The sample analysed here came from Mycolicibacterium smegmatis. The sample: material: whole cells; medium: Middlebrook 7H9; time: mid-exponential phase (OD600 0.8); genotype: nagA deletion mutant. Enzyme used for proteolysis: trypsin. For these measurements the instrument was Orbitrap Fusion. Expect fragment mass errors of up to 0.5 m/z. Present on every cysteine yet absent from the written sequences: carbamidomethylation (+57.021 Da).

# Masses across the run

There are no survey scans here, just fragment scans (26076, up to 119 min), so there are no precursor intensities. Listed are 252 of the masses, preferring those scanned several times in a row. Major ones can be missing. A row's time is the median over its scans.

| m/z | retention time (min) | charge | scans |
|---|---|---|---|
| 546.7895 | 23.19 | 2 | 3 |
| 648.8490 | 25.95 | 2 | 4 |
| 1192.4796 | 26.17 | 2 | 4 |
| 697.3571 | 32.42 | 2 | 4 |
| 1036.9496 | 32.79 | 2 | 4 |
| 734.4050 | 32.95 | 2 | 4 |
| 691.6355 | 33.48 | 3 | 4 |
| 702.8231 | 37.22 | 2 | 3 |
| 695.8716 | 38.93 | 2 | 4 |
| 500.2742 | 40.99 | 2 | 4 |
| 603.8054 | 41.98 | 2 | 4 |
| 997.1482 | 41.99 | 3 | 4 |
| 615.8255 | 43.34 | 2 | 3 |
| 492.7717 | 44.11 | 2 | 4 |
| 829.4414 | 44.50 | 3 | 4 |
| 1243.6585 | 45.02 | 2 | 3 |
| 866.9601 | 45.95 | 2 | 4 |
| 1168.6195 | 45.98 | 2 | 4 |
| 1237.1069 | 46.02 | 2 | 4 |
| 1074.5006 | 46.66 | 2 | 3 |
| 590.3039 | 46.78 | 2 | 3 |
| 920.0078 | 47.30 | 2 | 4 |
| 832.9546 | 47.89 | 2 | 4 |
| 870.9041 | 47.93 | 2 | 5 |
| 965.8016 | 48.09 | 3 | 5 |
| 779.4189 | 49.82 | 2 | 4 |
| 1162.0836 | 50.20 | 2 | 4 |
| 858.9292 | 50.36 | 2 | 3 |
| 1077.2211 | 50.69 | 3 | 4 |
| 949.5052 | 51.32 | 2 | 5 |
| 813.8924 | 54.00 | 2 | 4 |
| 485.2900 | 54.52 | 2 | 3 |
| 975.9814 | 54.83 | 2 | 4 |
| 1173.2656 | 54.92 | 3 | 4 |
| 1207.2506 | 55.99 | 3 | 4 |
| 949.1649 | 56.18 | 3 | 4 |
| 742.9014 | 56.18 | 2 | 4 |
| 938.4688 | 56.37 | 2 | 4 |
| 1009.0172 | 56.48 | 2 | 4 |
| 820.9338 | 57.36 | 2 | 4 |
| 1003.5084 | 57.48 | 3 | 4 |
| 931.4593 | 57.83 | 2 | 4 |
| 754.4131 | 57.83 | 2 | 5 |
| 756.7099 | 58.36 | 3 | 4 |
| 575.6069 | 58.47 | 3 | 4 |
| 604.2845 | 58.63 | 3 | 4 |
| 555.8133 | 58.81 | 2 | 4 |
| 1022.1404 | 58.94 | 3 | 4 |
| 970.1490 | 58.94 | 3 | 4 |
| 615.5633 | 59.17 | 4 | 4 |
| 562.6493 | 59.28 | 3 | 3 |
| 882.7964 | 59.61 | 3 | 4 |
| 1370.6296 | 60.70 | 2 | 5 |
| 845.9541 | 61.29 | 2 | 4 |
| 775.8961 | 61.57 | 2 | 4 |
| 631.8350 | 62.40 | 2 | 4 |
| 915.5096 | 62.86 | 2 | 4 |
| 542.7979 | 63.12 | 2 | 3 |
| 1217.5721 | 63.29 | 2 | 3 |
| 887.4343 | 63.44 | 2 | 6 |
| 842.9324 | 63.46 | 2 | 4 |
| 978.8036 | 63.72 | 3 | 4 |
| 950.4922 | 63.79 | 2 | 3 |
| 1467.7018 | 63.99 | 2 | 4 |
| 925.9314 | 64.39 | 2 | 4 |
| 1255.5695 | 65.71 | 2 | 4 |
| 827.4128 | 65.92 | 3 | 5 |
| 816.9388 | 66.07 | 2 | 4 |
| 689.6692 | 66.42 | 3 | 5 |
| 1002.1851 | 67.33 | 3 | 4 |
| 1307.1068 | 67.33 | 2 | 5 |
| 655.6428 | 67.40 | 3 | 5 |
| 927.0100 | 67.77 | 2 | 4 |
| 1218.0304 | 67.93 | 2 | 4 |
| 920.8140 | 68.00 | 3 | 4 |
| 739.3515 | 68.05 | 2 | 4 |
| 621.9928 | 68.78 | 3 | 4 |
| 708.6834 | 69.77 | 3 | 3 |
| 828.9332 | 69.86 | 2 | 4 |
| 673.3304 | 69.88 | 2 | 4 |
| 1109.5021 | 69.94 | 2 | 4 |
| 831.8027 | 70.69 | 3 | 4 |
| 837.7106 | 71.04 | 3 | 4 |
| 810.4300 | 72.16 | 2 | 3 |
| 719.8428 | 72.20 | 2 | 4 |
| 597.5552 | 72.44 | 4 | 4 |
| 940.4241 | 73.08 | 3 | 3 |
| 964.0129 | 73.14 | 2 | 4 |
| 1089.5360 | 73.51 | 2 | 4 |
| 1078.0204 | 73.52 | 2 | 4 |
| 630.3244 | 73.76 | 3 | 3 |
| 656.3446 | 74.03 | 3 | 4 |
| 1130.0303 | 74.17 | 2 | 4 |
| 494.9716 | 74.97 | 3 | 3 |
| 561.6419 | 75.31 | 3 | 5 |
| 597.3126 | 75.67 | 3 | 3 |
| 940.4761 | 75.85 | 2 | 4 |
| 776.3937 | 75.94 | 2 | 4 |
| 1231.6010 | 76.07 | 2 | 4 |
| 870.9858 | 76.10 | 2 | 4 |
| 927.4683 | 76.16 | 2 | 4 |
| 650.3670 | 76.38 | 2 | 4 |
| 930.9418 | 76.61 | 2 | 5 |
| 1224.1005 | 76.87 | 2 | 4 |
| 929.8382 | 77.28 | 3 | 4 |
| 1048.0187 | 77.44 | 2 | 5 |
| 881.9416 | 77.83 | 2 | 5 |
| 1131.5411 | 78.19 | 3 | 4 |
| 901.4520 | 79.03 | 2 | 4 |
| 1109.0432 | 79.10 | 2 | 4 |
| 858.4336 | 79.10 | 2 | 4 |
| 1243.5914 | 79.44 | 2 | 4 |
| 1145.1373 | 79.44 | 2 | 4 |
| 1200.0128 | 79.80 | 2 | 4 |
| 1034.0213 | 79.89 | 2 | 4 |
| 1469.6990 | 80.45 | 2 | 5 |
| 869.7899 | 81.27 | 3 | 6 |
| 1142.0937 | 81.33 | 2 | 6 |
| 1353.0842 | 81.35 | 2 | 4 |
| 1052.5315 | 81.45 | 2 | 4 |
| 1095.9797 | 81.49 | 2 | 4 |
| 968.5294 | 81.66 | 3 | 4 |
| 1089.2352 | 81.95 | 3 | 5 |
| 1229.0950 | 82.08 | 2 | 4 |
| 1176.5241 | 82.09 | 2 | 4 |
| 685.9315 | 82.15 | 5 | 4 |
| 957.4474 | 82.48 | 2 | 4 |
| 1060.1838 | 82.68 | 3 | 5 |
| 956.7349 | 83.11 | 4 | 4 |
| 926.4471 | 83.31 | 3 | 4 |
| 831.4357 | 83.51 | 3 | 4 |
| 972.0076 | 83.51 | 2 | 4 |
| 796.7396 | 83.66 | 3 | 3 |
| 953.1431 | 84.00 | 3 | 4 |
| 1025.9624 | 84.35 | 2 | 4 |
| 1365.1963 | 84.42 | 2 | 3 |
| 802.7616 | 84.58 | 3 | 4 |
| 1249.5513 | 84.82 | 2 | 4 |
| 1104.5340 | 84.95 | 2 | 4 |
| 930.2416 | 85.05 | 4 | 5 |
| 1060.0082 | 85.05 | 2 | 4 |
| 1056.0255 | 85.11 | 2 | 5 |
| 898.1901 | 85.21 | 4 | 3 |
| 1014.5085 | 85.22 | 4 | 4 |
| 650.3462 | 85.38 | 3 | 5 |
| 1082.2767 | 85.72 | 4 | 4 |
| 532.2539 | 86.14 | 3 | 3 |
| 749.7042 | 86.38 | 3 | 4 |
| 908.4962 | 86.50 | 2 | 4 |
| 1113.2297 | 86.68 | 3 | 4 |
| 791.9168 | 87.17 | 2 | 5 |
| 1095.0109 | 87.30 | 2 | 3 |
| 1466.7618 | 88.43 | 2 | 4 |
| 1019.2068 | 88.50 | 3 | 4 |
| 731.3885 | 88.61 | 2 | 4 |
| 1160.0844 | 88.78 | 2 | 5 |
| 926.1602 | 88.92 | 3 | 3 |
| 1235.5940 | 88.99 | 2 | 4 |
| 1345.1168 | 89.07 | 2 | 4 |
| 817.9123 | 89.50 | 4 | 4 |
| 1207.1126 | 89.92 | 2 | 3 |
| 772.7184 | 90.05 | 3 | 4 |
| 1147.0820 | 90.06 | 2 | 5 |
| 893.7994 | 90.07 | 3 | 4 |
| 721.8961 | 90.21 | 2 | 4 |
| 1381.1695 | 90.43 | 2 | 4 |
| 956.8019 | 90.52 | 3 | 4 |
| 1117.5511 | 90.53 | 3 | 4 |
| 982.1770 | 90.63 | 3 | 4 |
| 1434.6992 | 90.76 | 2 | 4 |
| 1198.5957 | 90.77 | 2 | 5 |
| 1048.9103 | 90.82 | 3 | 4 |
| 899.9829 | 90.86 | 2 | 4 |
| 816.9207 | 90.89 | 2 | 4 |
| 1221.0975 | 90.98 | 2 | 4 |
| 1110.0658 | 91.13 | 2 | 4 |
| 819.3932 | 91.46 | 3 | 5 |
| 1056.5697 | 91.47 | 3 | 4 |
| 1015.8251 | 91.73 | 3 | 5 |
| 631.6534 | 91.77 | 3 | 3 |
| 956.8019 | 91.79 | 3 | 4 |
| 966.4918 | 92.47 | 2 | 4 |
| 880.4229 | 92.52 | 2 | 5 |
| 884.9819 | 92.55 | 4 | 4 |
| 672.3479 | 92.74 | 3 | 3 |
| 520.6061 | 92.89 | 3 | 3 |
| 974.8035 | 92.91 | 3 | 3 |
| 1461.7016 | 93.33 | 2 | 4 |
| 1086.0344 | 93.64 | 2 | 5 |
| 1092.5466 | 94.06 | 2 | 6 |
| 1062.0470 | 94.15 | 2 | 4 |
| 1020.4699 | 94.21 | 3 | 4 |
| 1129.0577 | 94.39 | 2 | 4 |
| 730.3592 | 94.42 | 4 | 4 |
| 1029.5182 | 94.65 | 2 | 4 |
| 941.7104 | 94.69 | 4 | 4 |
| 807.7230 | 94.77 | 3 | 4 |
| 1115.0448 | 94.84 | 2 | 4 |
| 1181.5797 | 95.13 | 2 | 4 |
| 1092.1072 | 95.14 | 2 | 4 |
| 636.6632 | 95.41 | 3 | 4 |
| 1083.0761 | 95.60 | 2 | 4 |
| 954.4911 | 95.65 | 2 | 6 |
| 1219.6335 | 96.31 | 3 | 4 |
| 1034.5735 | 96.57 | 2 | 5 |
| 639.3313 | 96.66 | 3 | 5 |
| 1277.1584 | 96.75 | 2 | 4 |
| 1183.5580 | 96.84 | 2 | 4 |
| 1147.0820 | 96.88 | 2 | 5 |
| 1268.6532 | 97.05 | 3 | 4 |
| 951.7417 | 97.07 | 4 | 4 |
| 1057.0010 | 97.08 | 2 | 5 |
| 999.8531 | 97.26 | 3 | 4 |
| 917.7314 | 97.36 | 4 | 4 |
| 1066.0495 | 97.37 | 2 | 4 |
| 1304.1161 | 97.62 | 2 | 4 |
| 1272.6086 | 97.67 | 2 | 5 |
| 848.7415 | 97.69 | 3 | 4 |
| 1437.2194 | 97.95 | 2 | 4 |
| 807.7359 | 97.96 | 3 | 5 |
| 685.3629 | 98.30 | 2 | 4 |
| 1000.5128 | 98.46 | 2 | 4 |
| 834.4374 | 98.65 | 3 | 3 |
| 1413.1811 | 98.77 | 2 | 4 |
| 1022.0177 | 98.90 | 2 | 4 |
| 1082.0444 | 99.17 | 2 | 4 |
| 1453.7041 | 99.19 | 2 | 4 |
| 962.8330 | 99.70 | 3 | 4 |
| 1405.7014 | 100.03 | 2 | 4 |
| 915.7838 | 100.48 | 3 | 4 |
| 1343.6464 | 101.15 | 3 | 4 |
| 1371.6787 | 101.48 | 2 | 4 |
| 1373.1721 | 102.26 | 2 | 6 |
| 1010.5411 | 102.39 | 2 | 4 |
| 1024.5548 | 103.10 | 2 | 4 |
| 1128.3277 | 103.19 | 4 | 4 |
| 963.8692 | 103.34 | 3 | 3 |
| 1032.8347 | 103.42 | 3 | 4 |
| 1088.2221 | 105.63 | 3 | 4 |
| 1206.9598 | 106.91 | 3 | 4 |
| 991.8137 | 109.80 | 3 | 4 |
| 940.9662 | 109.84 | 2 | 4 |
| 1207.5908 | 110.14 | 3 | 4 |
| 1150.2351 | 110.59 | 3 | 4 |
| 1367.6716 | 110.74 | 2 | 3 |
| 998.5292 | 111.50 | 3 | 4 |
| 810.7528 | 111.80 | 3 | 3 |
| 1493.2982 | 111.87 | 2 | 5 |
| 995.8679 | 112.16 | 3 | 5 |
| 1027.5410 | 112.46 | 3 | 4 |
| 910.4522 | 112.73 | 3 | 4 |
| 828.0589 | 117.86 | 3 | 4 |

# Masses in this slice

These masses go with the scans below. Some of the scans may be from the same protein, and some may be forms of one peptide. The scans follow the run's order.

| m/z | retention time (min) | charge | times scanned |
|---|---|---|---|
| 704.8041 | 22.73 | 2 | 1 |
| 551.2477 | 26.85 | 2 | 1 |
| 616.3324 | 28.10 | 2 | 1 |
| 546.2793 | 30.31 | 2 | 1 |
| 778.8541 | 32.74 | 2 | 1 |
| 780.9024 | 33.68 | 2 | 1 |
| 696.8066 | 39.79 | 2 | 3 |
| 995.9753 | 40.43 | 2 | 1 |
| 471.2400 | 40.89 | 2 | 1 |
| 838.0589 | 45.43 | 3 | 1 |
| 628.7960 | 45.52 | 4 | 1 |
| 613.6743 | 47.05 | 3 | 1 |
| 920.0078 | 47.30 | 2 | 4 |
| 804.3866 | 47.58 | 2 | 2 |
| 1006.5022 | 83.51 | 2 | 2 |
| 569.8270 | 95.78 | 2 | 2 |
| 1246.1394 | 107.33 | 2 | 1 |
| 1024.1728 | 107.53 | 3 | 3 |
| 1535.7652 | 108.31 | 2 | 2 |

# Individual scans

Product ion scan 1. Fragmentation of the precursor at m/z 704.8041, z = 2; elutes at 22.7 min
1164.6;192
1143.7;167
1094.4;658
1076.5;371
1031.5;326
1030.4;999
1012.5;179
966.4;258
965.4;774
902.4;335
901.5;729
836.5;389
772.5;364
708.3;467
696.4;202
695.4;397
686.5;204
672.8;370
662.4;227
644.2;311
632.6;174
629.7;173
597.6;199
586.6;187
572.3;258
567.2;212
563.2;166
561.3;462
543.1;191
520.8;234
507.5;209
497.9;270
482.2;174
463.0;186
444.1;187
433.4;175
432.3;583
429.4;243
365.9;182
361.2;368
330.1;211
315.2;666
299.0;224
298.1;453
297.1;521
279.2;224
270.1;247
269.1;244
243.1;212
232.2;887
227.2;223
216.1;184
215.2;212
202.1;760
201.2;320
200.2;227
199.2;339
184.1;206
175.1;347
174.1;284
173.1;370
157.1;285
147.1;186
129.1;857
Leading candidate: NSLEEQM(+15.99)EAEGR (0.99)
Ions assigned: y1 (175.1); y2 (232.2); y3 (361.2); y4 (432.3); y5 (561.3); y6 (708.3); y7 (836.5); y8 (965.4); y9 (1094.4); b2 (202.1); b3 (315.2); b4 (444.1); y1-H2O (157.1); y2-NH3 (215.2); b2-H2O (184.1); b3-H2O (297.1); b9-H2O (1030.4); y4 isotope (433.4); y8 isotope (966.4); b9-H2O isotope (1031.5)

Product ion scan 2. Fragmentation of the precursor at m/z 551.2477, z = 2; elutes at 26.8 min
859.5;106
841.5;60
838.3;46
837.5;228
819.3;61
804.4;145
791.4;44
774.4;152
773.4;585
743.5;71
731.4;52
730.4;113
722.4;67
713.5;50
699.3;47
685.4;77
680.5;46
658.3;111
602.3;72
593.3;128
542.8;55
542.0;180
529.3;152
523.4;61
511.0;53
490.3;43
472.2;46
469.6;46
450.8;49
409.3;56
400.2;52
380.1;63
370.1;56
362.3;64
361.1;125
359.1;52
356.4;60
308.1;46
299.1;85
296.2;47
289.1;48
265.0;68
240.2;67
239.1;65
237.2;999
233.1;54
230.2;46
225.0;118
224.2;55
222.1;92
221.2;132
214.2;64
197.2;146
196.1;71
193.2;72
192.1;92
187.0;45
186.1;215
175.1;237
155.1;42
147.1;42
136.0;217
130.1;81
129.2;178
Leading candidate: TYDESM(+15.99)ALR (0.99)
Ions assigned: y1 (175.1); y3 (359.1); y5 (593.3); y6 (722.4); y7 (837.5); b2 (265.0); b3 (380.1); y7-H2O (819.3); a2 (237.2); imm. Y (136.0); y7 isotope (838.3)

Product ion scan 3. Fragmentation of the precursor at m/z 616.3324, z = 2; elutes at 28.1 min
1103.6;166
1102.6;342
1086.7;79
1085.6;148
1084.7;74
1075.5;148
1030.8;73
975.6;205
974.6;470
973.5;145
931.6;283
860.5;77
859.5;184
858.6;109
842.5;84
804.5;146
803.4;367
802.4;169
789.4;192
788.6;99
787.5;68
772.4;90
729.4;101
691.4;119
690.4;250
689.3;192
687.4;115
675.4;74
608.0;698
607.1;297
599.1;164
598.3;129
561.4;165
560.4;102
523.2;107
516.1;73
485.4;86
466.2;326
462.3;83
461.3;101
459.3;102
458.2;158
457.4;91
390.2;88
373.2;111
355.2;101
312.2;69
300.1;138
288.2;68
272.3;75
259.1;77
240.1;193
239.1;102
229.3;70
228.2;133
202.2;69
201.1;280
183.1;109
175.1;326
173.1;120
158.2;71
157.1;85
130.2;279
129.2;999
Leading candidate: RAQELMLTNR (0.99)
Ions assigned: y1 (175.1); y3 (390.2); y9 (1075.5); b2 (228.2); b5 (598.3); b6 (729.4); b7 (842.5); y1-H2O (157.1); y2-NH3 (272.3); y3-NH3 (373.2); a1 (129.2); a4 (457.4); b4 or y4-H2O (485.4)

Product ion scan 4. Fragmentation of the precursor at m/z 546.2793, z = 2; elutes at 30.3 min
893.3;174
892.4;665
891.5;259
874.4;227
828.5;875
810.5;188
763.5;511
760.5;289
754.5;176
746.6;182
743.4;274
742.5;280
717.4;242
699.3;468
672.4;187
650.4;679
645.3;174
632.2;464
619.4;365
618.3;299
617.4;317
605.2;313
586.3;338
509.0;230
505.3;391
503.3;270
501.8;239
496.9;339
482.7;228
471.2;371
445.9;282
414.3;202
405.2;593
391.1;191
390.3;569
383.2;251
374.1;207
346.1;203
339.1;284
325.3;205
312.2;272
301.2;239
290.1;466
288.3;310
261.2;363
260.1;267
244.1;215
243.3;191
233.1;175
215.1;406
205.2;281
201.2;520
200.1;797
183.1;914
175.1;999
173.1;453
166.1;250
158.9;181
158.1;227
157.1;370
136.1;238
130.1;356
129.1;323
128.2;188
Leading candidate: AQELM(+15.99)LTNR (0.99)
Ions assigned: y1 (175.1); y3 (390.3); y4 (503.3); y5 (650.4); y6 (763.5); y7 (892.4); b2 (200.1); y1-H2O (157.1); b2-NH3 (183.1); b3-NH3 (312.2); a3 (301.2); a4 (414.3); y7 isotope (893.3)

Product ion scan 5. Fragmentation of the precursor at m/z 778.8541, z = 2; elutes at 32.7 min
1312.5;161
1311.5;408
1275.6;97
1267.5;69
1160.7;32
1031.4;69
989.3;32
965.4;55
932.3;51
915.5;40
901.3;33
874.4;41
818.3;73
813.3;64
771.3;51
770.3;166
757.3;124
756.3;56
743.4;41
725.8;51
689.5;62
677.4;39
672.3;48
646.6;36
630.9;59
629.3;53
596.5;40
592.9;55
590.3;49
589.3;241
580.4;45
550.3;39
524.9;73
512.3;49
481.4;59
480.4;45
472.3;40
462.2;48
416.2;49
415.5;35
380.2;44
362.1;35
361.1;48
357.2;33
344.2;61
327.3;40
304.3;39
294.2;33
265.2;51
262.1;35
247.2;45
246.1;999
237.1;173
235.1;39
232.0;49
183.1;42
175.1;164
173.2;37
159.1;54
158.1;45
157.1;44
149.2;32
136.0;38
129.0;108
Leading candidate: TYDESMALREDAR (0.99)
Ions assigned: y1 (175.1); y2 (246.1); y3 (361.1); y10++ (589.3); b2 (265.2); b11 (1311.5); y1-H2O (157.1); y1-NH3 (158.1); y3-NH3 (344.2); y5-NH3 (629.3); y11-NH3 (1275.6); a2 (237.1); imm. Y (136.0); b11 isotope (1312.5)

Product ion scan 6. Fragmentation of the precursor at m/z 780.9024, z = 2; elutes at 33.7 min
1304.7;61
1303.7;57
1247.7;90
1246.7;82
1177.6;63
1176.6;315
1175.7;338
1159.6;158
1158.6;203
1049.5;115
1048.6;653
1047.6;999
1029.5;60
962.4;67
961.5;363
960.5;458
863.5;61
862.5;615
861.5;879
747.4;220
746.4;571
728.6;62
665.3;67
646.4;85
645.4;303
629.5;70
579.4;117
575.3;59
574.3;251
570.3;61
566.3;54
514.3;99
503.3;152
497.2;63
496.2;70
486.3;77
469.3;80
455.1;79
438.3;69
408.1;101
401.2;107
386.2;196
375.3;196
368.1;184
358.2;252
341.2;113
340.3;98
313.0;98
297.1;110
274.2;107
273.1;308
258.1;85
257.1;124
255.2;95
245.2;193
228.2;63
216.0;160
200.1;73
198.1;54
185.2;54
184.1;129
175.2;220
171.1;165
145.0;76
Leading candidate: LGSGAQSVDTAAQTVR (0.99)
Ions assigned: y1 (175.2); y2 (274.2); y3 (375.3); y4 (503.3); y5 (574.3); y6 (645.4); y7 (746.4); y8 (861.5); y9 (960.5); y10 (1047.6); y11 (1175.7); y12 (1246.7); y13 (1303.7); b2 (171.1); b5 (386.2); b6 (514.3); y2-NH3 (257.1); y10-H2O (1029.5); y11-H2O++ (579.4); b4-H2O (297.1); b5-H2O (368.1); b6-H2O (496.2); a5 or y3-NH3 (358.2); y11-NH3 or a13 (1158.6); y5 isotope (575.3); y6 isotope (646.4); y7 isotope (747.4); y8 isotope (862.5); y10 isotope (1048.6); y11 isotope (1176.6)

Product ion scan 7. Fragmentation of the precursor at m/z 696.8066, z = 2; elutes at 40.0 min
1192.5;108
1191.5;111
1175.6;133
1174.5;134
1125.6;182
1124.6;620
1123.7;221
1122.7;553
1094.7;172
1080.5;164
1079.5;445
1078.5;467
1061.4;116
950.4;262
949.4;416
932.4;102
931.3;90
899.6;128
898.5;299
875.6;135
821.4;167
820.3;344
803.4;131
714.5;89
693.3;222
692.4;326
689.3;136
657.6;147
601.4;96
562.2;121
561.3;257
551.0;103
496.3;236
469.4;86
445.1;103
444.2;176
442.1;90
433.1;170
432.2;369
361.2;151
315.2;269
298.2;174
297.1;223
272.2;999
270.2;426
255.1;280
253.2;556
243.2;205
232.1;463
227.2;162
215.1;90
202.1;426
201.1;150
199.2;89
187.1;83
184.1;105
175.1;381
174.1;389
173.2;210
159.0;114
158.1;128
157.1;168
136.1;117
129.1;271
Relative to scan 1, this peptide measures about 15.99 Da lighter. The peaks in common include scan 1's b2, b3, b4, y1, y2, y3, y4 and y5. Moved by the same mass: that scan's y6 to 692.4, y7 to 820.3, y8 to 949.4, y9 to 1078.5.
Leading candidate: NSLEEQMEAEGR (0.99)
Ions assigned: y1 (175.1); y2 (232.1); y3 (361.2); y4 (432.2); y5 (561.3); y6 (692.4); y7 (820.3); y8 (949.4); y9 (1078.5); y10 (1191.5); b2 (202.1); b3 (315.2); b4 (444.2); y1-H2O (157.1); y2-NH3 (215.1); y7-NH3 (803.4); y8-NH3 (932.4); y10-NH3 (1174.5); b2-H2O (184.1); b3-H2O (297.1); a2 (174.1); y5 isotope (562.2); y7 isotope (821.4); y8 isotope (950.4)

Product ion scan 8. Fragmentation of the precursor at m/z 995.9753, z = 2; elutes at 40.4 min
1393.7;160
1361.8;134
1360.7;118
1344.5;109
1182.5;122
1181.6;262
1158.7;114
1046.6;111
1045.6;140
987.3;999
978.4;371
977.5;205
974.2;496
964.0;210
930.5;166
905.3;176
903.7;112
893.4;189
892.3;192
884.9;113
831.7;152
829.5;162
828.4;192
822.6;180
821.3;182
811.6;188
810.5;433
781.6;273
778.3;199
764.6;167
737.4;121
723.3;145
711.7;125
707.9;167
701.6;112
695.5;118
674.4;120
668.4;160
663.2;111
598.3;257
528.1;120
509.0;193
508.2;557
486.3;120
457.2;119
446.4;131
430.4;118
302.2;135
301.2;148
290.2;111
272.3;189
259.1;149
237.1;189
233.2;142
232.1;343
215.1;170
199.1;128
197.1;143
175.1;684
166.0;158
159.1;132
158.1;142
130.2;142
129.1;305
Leading candidate: ITLNRPDAANGMNDTMTR (0.90)
Ions assigned: y1 (175.1); y4 (508.2); y6 (737.4); y11 (1181.6); y13 (1393.7); b2 (215.1); b5 (598.3); b6 (695.5); b7 (810.5); y1-NH3 (158.1); y2-NH3 (259.1); b2-H2O (197.1); p-H2O++ (987.3); y4 isotope (509.0); b7 isotope (811.6); y11 isotope (1182.5)

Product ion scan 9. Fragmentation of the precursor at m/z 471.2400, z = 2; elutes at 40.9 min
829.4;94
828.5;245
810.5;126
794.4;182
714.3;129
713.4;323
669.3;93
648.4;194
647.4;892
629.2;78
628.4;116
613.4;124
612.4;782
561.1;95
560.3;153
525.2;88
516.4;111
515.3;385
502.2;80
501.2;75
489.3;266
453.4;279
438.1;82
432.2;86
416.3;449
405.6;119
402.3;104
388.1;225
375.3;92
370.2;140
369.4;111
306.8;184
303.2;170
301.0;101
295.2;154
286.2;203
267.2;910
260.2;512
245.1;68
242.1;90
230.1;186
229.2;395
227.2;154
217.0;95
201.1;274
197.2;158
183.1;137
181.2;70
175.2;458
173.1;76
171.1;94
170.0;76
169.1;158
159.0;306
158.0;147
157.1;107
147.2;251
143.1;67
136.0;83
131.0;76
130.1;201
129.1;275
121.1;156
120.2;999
Leading candidate: FFSAGGDLK (0.99)
Ions assigned: y1 (147.2); y2 (260.2); y3 (375.3); y4 (432.2); y5 (489.3); y5++ (245.1); y6 (560.3); y7 (647.4); y8 (794.4); b2 (295.2); b4 (453.4); y1-H2O (129.1); a2 (267.2); y7 isotope (648.4)

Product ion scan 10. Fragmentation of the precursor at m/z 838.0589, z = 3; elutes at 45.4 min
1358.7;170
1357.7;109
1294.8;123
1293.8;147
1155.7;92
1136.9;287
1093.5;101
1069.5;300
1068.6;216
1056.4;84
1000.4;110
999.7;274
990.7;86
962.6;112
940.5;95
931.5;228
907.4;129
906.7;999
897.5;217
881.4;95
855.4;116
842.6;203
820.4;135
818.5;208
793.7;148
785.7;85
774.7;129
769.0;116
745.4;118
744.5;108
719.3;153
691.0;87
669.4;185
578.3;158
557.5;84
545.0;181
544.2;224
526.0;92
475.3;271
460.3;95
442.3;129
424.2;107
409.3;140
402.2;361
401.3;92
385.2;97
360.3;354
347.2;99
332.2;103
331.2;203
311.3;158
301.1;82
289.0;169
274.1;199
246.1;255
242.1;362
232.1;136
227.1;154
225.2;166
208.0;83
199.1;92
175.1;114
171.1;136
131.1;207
Leading candidate: IQCLGEPESDDTVHIVEDDGRK (0.99)
Ions assigned: y3 (360.3); y4 (475.3); y6 (719.3); y7 (818.5); y8 (931.5); y9 (1068.6); y14++ (793.7); y16++ (906.7); y18++ (999.7); b2 (242.1); b3 (402.2); b2-NH3 (225.2); b3-NH3 (385.2); b16++ or y16-H2O++ (897.5)

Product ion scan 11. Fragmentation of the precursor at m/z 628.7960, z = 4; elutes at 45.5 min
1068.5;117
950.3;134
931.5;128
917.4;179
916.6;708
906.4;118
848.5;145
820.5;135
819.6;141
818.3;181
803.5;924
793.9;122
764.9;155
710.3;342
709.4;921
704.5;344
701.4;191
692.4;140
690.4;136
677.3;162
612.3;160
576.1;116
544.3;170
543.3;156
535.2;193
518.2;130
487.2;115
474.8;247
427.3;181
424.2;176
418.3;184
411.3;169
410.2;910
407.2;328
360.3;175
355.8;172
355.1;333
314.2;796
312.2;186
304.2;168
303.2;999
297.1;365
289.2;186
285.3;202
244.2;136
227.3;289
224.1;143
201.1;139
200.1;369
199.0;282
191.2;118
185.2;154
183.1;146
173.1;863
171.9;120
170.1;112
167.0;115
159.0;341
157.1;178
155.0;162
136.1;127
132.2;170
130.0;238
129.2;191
The same neutral mass as scan 10, in a different charge state and at about the same time. The peaks in common include scan 10's y7, y8, y9, y14++ and y16++.
Leading candidate: IQCLGEPESDDTVHIVEDDGRK (0.90)
Ions assigned: y2 (303.2); y7 (818.3); y8 (931.5); y9 (1068.5); y12++ (692.4); y14++ (793.9); y16++ (906.4); y19+++ (704.5); b6 (701.4); y1-H2O (129.2); y1-NH3 (130.0); y2-H2O (285.3); b2-H2O (224.1); y3 or y6++ (360.3)

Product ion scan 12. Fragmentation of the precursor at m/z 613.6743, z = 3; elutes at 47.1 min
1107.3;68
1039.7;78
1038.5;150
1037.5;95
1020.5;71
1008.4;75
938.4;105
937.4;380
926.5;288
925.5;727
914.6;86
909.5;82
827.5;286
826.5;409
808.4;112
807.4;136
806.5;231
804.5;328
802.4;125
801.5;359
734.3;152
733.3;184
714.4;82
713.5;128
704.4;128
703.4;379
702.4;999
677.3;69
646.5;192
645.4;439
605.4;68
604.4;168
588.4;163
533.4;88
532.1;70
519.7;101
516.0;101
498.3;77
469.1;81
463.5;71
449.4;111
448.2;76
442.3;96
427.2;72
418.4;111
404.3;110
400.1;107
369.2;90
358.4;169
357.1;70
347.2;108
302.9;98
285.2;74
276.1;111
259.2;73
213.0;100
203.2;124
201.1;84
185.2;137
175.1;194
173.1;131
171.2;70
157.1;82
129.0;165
Leading candidate: TTSAHSAGIVIVGGGLAATR (0.99)
Ions assigned: y1 (175.1); y2 (276.1); y3 (347.2); y4 (418.4); y6 (588.4); y7 (645.4); y8 (702.4); y9 (801.5); y10 (914.6); b2 (203.2); b5 (498.3); b8 (713.5); b8++ (357.1); b9 (826.5); b10 (925.5); b10++ (463.5); b11 (1038.5); b11++ (519.7); y2-NH3 (259.2); b2-H2O (185.2); b11-H2O (1020.5); y7 isotope (646.5); y8 isotope (703.4); y9 isotope (802.4); b10 isotope (926.5); b11 isotope (1039.7)

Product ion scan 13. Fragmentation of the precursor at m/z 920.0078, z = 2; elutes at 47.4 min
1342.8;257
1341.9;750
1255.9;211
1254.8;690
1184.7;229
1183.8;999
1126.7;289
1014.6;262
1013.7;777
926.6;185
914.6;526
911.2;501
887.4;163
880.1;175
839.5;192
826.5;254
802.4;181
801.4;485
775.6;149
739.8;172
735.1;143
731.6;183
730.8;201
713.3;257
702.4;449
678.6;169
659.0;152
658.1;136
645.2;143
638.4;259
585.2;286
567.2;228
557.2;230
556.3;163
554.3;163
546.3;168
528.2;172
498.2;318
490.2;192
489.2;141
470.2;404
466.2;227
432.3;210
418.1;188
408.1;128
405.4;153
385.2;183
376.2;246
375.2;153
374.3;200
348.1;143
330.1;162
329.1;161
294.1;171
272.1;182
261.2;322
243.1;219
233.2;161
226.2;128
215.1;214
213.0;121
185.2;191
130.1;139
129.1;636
The same neutral mass as scan 12, at another charge and at about the same time. The peaks in common include that scan's b5, b8, b9, y4, y8, y9 and y10.
Leading candidate: TTSAHSAGIVIVGGGLAATR (0.99)
Ions assigned: y4 (418.1); y8 (702.4); y9 (801.4); y10 (914.6); y11 (1013.7); y12 (1126.7); y13 (1183.8); y14 (1254.8); y15 (1341.9); y17++ (775.6); b5 (498.2); b6 (585.2); b8 (713.3); b9 (826.5); b2-H2O (185.2); b3-H2O (272.1); b6-H2O (567.2); b7-H2O (638.4); a5 (470.2); a6 (557.2); p-H2O++ (911.2); y9 isotope (802.4); y11 isotope (1014.6); y13 isotope (1184.7); y14 isotope (1255.9); y15 isotope (1342.8)

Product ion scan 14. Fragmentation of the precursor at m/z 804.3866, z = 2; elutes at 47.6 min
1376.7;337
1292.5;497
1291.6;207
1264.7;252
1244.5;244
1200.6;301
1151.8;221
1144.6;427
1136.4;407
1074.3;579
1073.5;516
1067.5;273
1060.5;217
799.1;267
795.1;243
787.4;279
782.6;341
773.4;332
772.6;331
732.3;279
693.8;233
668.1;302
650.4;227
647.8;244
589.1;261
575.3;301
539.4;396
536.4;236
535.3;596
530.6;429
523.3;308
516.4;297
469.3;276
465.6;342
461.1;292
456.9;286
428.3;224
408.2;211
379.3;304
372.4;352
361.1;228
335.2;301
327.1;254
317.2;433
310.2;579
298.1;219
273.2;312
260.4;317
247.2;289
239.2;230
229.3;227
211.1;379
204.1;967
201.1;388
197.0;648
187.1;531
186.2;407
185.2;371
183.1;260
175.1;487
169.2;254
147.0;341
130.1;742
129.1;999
Leading candidate: ADSADGREGVDAFLGK (0.99)
Ions assigned: y1 (147.0); y2 (204.1); y3 (317.2); y5 (535.3); y6 (650.4); y13++ (668.1); b2 (187.1); b11 (1073.5); b13 (1291.6); y1-H2O (129.1); y2-H2O (186.2); y7-NH3 (732.3); b4-H2O (327.1); y5 isotope (536.4)

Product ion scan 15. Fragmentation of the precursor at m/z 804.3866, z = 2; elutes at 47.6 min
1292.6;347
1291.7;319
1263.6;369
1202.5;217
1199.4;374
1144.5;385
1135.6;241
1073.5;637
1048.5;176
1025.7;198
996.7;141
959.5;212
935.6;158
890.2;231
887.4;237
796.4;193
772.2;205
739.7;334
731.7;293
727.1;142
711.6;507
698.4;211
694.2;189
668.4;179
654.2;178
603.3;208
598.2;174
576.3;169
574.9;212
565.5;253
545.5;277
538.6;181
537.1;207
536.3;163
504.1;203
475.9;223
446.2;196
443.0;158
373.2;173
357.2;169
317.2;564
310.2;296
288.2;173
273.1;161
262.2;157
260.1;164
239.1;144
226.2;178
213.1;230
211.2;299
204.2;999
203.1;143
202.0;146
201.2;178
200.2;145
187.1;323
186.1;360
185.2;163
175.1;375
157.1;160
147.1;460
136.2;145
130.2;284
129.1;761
Same precursor as scan 14 and at about the same time. Recurring here: that scan's b11, b13, y1, y2 and y3.
Leading candidate: ADSADGREGVDAFLGK (0.99)
Ions assigned: y1 (147.1); y2 (204.2); y3 (317.2); y9 (935.6); y11++ (574.9); y12 (1263.6); y14++ (711.6); b11 (1073.5); b12 (1144.5); b13 (1291.7); y1-H2O (129.1); y2-H2O (186.1)

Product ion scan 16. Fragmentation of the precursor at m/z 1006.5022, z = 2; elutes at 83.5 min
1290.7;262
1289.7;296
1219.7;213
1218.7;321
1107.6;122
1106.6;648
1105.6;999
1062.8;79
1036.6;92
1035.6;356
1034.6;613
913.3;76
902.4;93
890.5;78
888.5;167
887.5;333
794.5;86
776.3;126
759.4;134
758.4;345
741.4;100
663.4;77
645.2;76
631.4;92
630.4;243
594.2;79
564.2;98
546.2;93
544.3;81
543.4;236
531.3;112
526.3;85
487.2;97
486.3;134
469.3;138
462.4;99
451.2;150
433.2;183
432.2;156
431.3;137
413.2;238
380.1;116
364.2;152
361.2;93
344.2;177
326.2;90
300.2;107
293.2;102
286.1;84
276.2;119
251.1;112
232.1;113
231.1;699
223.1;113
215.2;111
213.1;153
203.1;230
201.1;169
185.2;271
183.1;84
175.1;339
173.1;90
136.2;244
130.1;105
Leading candidate: TEISYEAIAFEQSGPITR (0.99)
Ions assigned: y1 (175.1); y2 (276.2); y4 (486.3); y5 (543.4); y6 (630.4); y7 (758.4); y8 (887.5); y9 (1034.6); y10 (1105.6); y11 (1218.7); y12 (1289.7); y12++ (645.2); b2 (231.1); b3 (344.2); b4 (431.3); b5 (594.2); b7 (794.5); y4-NH3 (469.3); y5-NH3 (526.3); b2-H2O (213.1); b3-H2O (326.2); b4-H2O (413.2); b7-H2O (776.3); b8-NH3 (890.5); a2 (203.1); imm. Y (136.2); y5 isotope (544.3); y6 isotope (631.4); y7 isotope (759.4); y8 isotope (888.5); y9 isotope (1035.6); y10 isotope (1106.6); y11 isotope (1219.7); y12 isotope (1290.7)

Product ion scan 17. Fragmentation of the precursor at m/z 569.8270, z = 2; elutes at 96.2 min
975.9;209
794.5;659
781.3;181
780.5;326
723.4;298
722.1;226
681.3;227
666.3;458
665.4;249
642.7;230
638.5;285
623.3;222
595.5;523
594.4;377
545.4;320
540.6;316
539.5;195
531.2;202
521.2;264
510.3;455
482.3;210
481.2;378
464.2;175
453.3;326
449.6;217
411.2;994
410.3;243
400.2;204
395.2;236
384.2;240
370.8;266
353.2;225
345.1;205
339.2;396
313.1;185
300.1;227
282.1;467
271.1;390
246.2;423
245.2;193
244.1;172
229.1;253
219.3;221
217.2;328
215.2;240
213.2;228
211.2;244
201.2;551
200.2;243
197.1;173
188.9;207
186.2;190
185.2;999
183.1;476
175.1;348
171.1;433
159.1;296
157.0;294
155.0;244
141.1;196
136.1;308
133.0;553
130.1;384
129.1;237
Leading candidate: IAAGAPIAEVLGG (0.99)
Ions assigned: y2 (133.0); y3 (246.2); y4 (345.1); y6 (545.4); b2 (185.2); b4 (313.1); b5 (384.2); b6 (481.2); b7 (594.4); b8 (665.4); b9 (794.5)

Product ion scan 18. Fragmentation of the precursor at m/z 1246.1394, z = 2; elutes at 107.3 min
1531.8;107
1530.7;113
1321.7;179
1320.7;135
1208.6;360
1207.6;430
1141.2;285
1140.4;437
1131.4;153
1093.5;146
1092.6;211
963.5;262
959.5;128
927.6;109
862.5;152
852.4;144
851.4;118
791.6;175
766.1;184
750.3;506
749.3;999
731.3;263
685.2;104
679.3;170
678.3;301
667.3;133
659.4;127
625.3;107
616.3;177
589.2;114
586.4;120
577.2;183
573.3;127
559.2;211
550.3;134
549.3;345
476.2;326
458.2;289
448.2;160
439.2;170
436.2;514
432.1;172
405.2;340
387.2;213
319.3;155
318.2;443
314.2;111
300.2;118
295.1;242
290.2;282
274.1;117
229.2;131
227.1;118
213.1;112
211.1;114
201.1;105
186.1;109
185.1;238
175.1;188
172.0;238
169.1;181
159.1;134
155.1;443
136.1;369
Leading candidate: LVPGYSATGDPLIDETALELGFGR (0.99)
Ions assigned: y1 (175.1); y4 (436.2); y5 (549.3); y6 (678.3); y7 (791.6); y8 (862.5); y9 (963.5); y10 (1092.6); y11 (1207.6); y12 (1320.7); y14 (1530.7); y14++ (766.1); y16++ (852.4); y22++ (1140.4); b2 (213.1); a2 (185.1); imm. Y (136.1); y5 isotope (550.3); y6 isotope (679.3); y10 isotope (1093.5); y11 isotope (1208.6); y14 isotope (1531.8)

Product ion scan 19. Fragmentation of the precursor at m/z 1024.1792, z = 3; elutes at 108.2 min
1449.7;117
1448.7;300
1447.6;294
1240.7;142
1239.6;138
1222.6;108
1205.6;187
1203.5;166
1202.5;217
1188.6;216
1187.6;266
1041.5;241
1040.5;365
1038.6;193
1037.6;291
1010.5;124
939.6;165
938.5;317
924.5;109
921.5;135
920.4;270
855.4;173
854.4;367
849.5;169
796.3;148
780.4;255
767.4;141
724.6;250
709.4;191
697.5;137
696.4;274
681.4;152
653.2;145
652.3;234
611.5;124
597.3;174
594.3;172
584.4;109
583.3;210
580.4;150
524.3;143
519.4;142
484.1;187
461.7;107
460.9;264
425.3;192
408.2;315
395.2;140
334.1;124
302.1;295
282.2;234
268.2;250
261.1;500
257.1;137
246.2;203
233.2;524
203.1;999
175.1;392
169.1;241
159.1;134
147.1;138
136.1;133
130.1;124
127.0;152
Leading candidate: AMVPALLGQEASAVVSVPYFWSDQYDVK (0.99)
Ions assigned: y1 (147.1); y2 (246.2); y4 (524.3); y5 (652.3); y6 (767.4); y7 (854.4); y8 (1040.5); y9 (1187.6); y9++ (594.3); y11 (1447.6); b2 (203.1); b3 (302.1); b6 (583.3); b7 (696.4); b10 (1010.5); b13 (1239.6); y1-NH3 (130.1); b13-NH3 (1222.6); a2 (175.1); imm. Y (136.1); imm. W (159.1); b7 isotope (697.5); y7 isotope (855.4); y8 isotope (1041.5); y9 isotope (1188.6); y11 isotope (1448.7)

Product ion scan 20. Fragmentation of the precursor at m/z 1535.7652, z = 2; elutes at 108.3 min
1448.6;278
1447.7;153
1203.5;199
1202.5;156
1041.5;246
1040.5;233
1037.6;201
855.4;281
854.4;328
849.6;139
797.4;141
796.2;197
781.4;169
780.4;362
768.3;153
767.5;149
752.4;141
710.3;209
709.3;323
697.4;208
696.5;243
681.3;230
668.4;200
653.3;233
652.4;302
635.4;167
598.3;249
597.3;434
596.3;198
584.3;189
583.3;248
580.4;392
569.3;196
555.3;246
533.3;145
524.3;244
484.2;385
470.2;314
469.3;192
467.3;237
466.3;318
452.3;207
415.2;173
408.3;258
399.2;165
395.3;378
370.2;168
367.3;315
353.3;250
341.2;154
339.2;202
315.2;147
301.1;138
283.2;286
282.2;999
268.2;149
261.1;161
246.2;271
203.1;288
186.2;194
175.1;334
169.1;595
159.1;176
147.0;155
The same neutral mass as scan 19, in a different charge state and at about the same time. The peaks in common include scan 19's y1, y2, y4, y5, y6, y7, y8 and y11.
Leading candidate: AMVPALLGQEASAVVSVPYFWSDQYDVK (0.90)
Ions assigned: y1 (147.0); y2 (246.2); y4 (524.3); y5 (652.4); y6 (767.5); y7 (854.4); y8 (1040.5); y11 (1447.7); b2 (203.1); b4 (399.2); b5 (470.2); b6 (583.3); b7 (696.5); y5-NH3 (635.4); b5-H2O (452.3); a2 (175.1); a6 (555.3); a7 (668.4); imm. W (159.1)

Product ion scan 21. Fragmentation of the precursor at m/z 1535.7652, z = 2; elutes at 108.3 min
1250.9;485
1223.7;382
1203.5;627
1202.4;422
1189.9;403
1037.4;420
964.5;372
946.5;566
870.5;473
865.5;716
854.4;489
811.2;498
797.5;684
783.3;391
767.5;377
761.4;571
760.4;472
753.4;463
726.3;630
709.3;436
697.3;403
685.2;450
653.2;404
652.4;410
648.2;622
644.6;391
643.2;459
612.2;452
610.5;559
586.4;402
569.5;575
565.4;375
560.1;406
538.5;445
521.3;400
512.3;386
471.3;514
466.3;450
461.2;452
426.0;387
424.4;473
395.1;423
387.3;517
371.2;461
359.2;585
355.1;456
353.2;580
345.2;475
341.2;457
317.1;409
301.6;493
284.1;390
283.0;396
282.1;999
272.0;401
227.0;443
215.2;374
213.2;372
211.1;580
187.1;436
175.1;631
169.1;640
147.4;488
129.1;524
The same precursor as scan 20 and at about the same time. The peaks in common include that scan's y1, y5, y6 and y7.
Leading candidate: AMVPALLGQEASAVVSVPYFWSDQYDVK (0.60)
Ions assigned: y1 (147.4); y5 (652.4); y6 (767.5); y7 (854.4); b8 (753.4); y1-H2O (129.1); b6-H2O (565.4); a2 (175.1)

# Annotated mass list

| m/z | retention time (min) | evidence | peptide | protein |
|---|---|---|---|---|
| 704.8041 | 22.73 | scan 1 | NSLEEQM(+15.99)EAEGR | Enoyl-CoA hydratase/isomerase (A0R088) |
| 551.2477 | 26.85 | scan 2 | TYDESM(+15.99)ALR | FAD-dependent pyridine nucleotide-disulfide oxidoreductase (I7G5J6) |
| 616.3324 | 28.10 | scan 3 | RAQELMLTNR | Enoyl-CoA hydratase/isomerase (A0R088) |
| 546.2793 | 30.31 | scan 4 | AQELM(+15.99)LTNR | Enoyl-CoA hydratase/isomerase (A0R088) |
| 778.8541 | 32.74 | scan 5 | TYDESMALREDAR | FAD-dependent pyridine nucleotide-disulfide oxidoreductase (I7G5J6) |
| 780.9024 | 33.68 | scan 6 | LGSGAQSVDTAAQTVR | FAD-dependent pyridine nucleotide-disulfide oxidoreductase (I7G5J6) |
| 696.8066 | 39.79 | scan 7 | NSLEEQMEAEGR | Enoyl-CoA hydratase/isomerase (A0R088) |
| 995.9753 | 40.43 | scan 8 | ITLNRPDAANGMNDTMTR | Enoyl-CoA hydratase/isomerase (A0R088) |
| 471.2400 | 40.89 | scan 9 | FFSAGGDLK | Enoyl-CoA hydratase/isomerase (A0R088) |
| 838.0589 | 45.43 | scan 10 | IQCLGEPESDDTVHIVEDDGRK | FAD-dependent pyridine nucleotide-disulfide oxidoreductase (I7G5J6) |
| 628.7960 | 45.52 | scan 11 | IQCLGEPESDDTVHIVEDDGRK | FAD-dependent pyridine nucleotide-disulfide oxidoreductase (I7G5J6) |
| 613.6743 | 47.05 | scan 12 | TTSAHSAGIVIVGGGLAATR | FAD-dependent pyridine nucleotide-disulfide oxidoreductase (I7G5J6) |
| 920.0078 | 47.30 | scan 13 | TTSAHSAGIVIVGGGLAATR | FAD-dependent pyridine nucleotide-disulfide oxidoreductase (I7G5J6) |
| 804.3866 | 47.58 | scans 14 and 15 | ADSADGREGVDAFLGK | Enoyl-CoA hydratase/isomerase (A0R088) |
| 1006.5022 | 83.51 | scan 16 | TEISYEAIAFEQSGPITR | Enoyl-CoA hydratase/isomerase (A0R088) |
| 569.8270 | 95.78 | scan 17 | IAAGAPIAEVLGG | FAD-dependent pyridine nucleotide-disulfide oxidoreductase (I7G5J6) |
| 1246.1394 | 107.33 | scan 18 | LVPGYSATGDPLIDETALELGFGR | DUF3027 domain-containing protein (A0R436) |
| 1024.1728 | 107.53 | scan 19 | AMVPALLGQEASAVVSVPYFWSDQYDVK | FAD-dependent pyridine nucleotide-disulfide oxidoreductase (I7G5J6) |
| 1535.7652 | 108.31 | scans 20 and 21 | AMVPALLGQEASAVVSVPYFWSDQYDVK | FAD-dependent pyridine nucleotide-disulfide oxidoreductase (I7G5J6) |

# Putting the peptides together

- Scans 1, 3, 4, 7, 8, 9, 14, 15 and 16: 7 peptides of Enoyl-CoA hydratase/isomerase (MSMEG_4299, A0R088). These scans cover residues 2-37, 62-70, 160-169, 223-234 and 240-255 of its 261 residues.
- Scans 2, 5, 6, 10, 11, 12, 13, 17, 19 and 20: 7 peptides of FAD-dependent pyridine nucleotide-disulfide oxidoreductase (MSMEI_1381, I7G5J6). These scans cover residues 2-21, 80-95, 132-144, 304-353 and 383-395 of its 395 residues. Scan 21 may belong here too.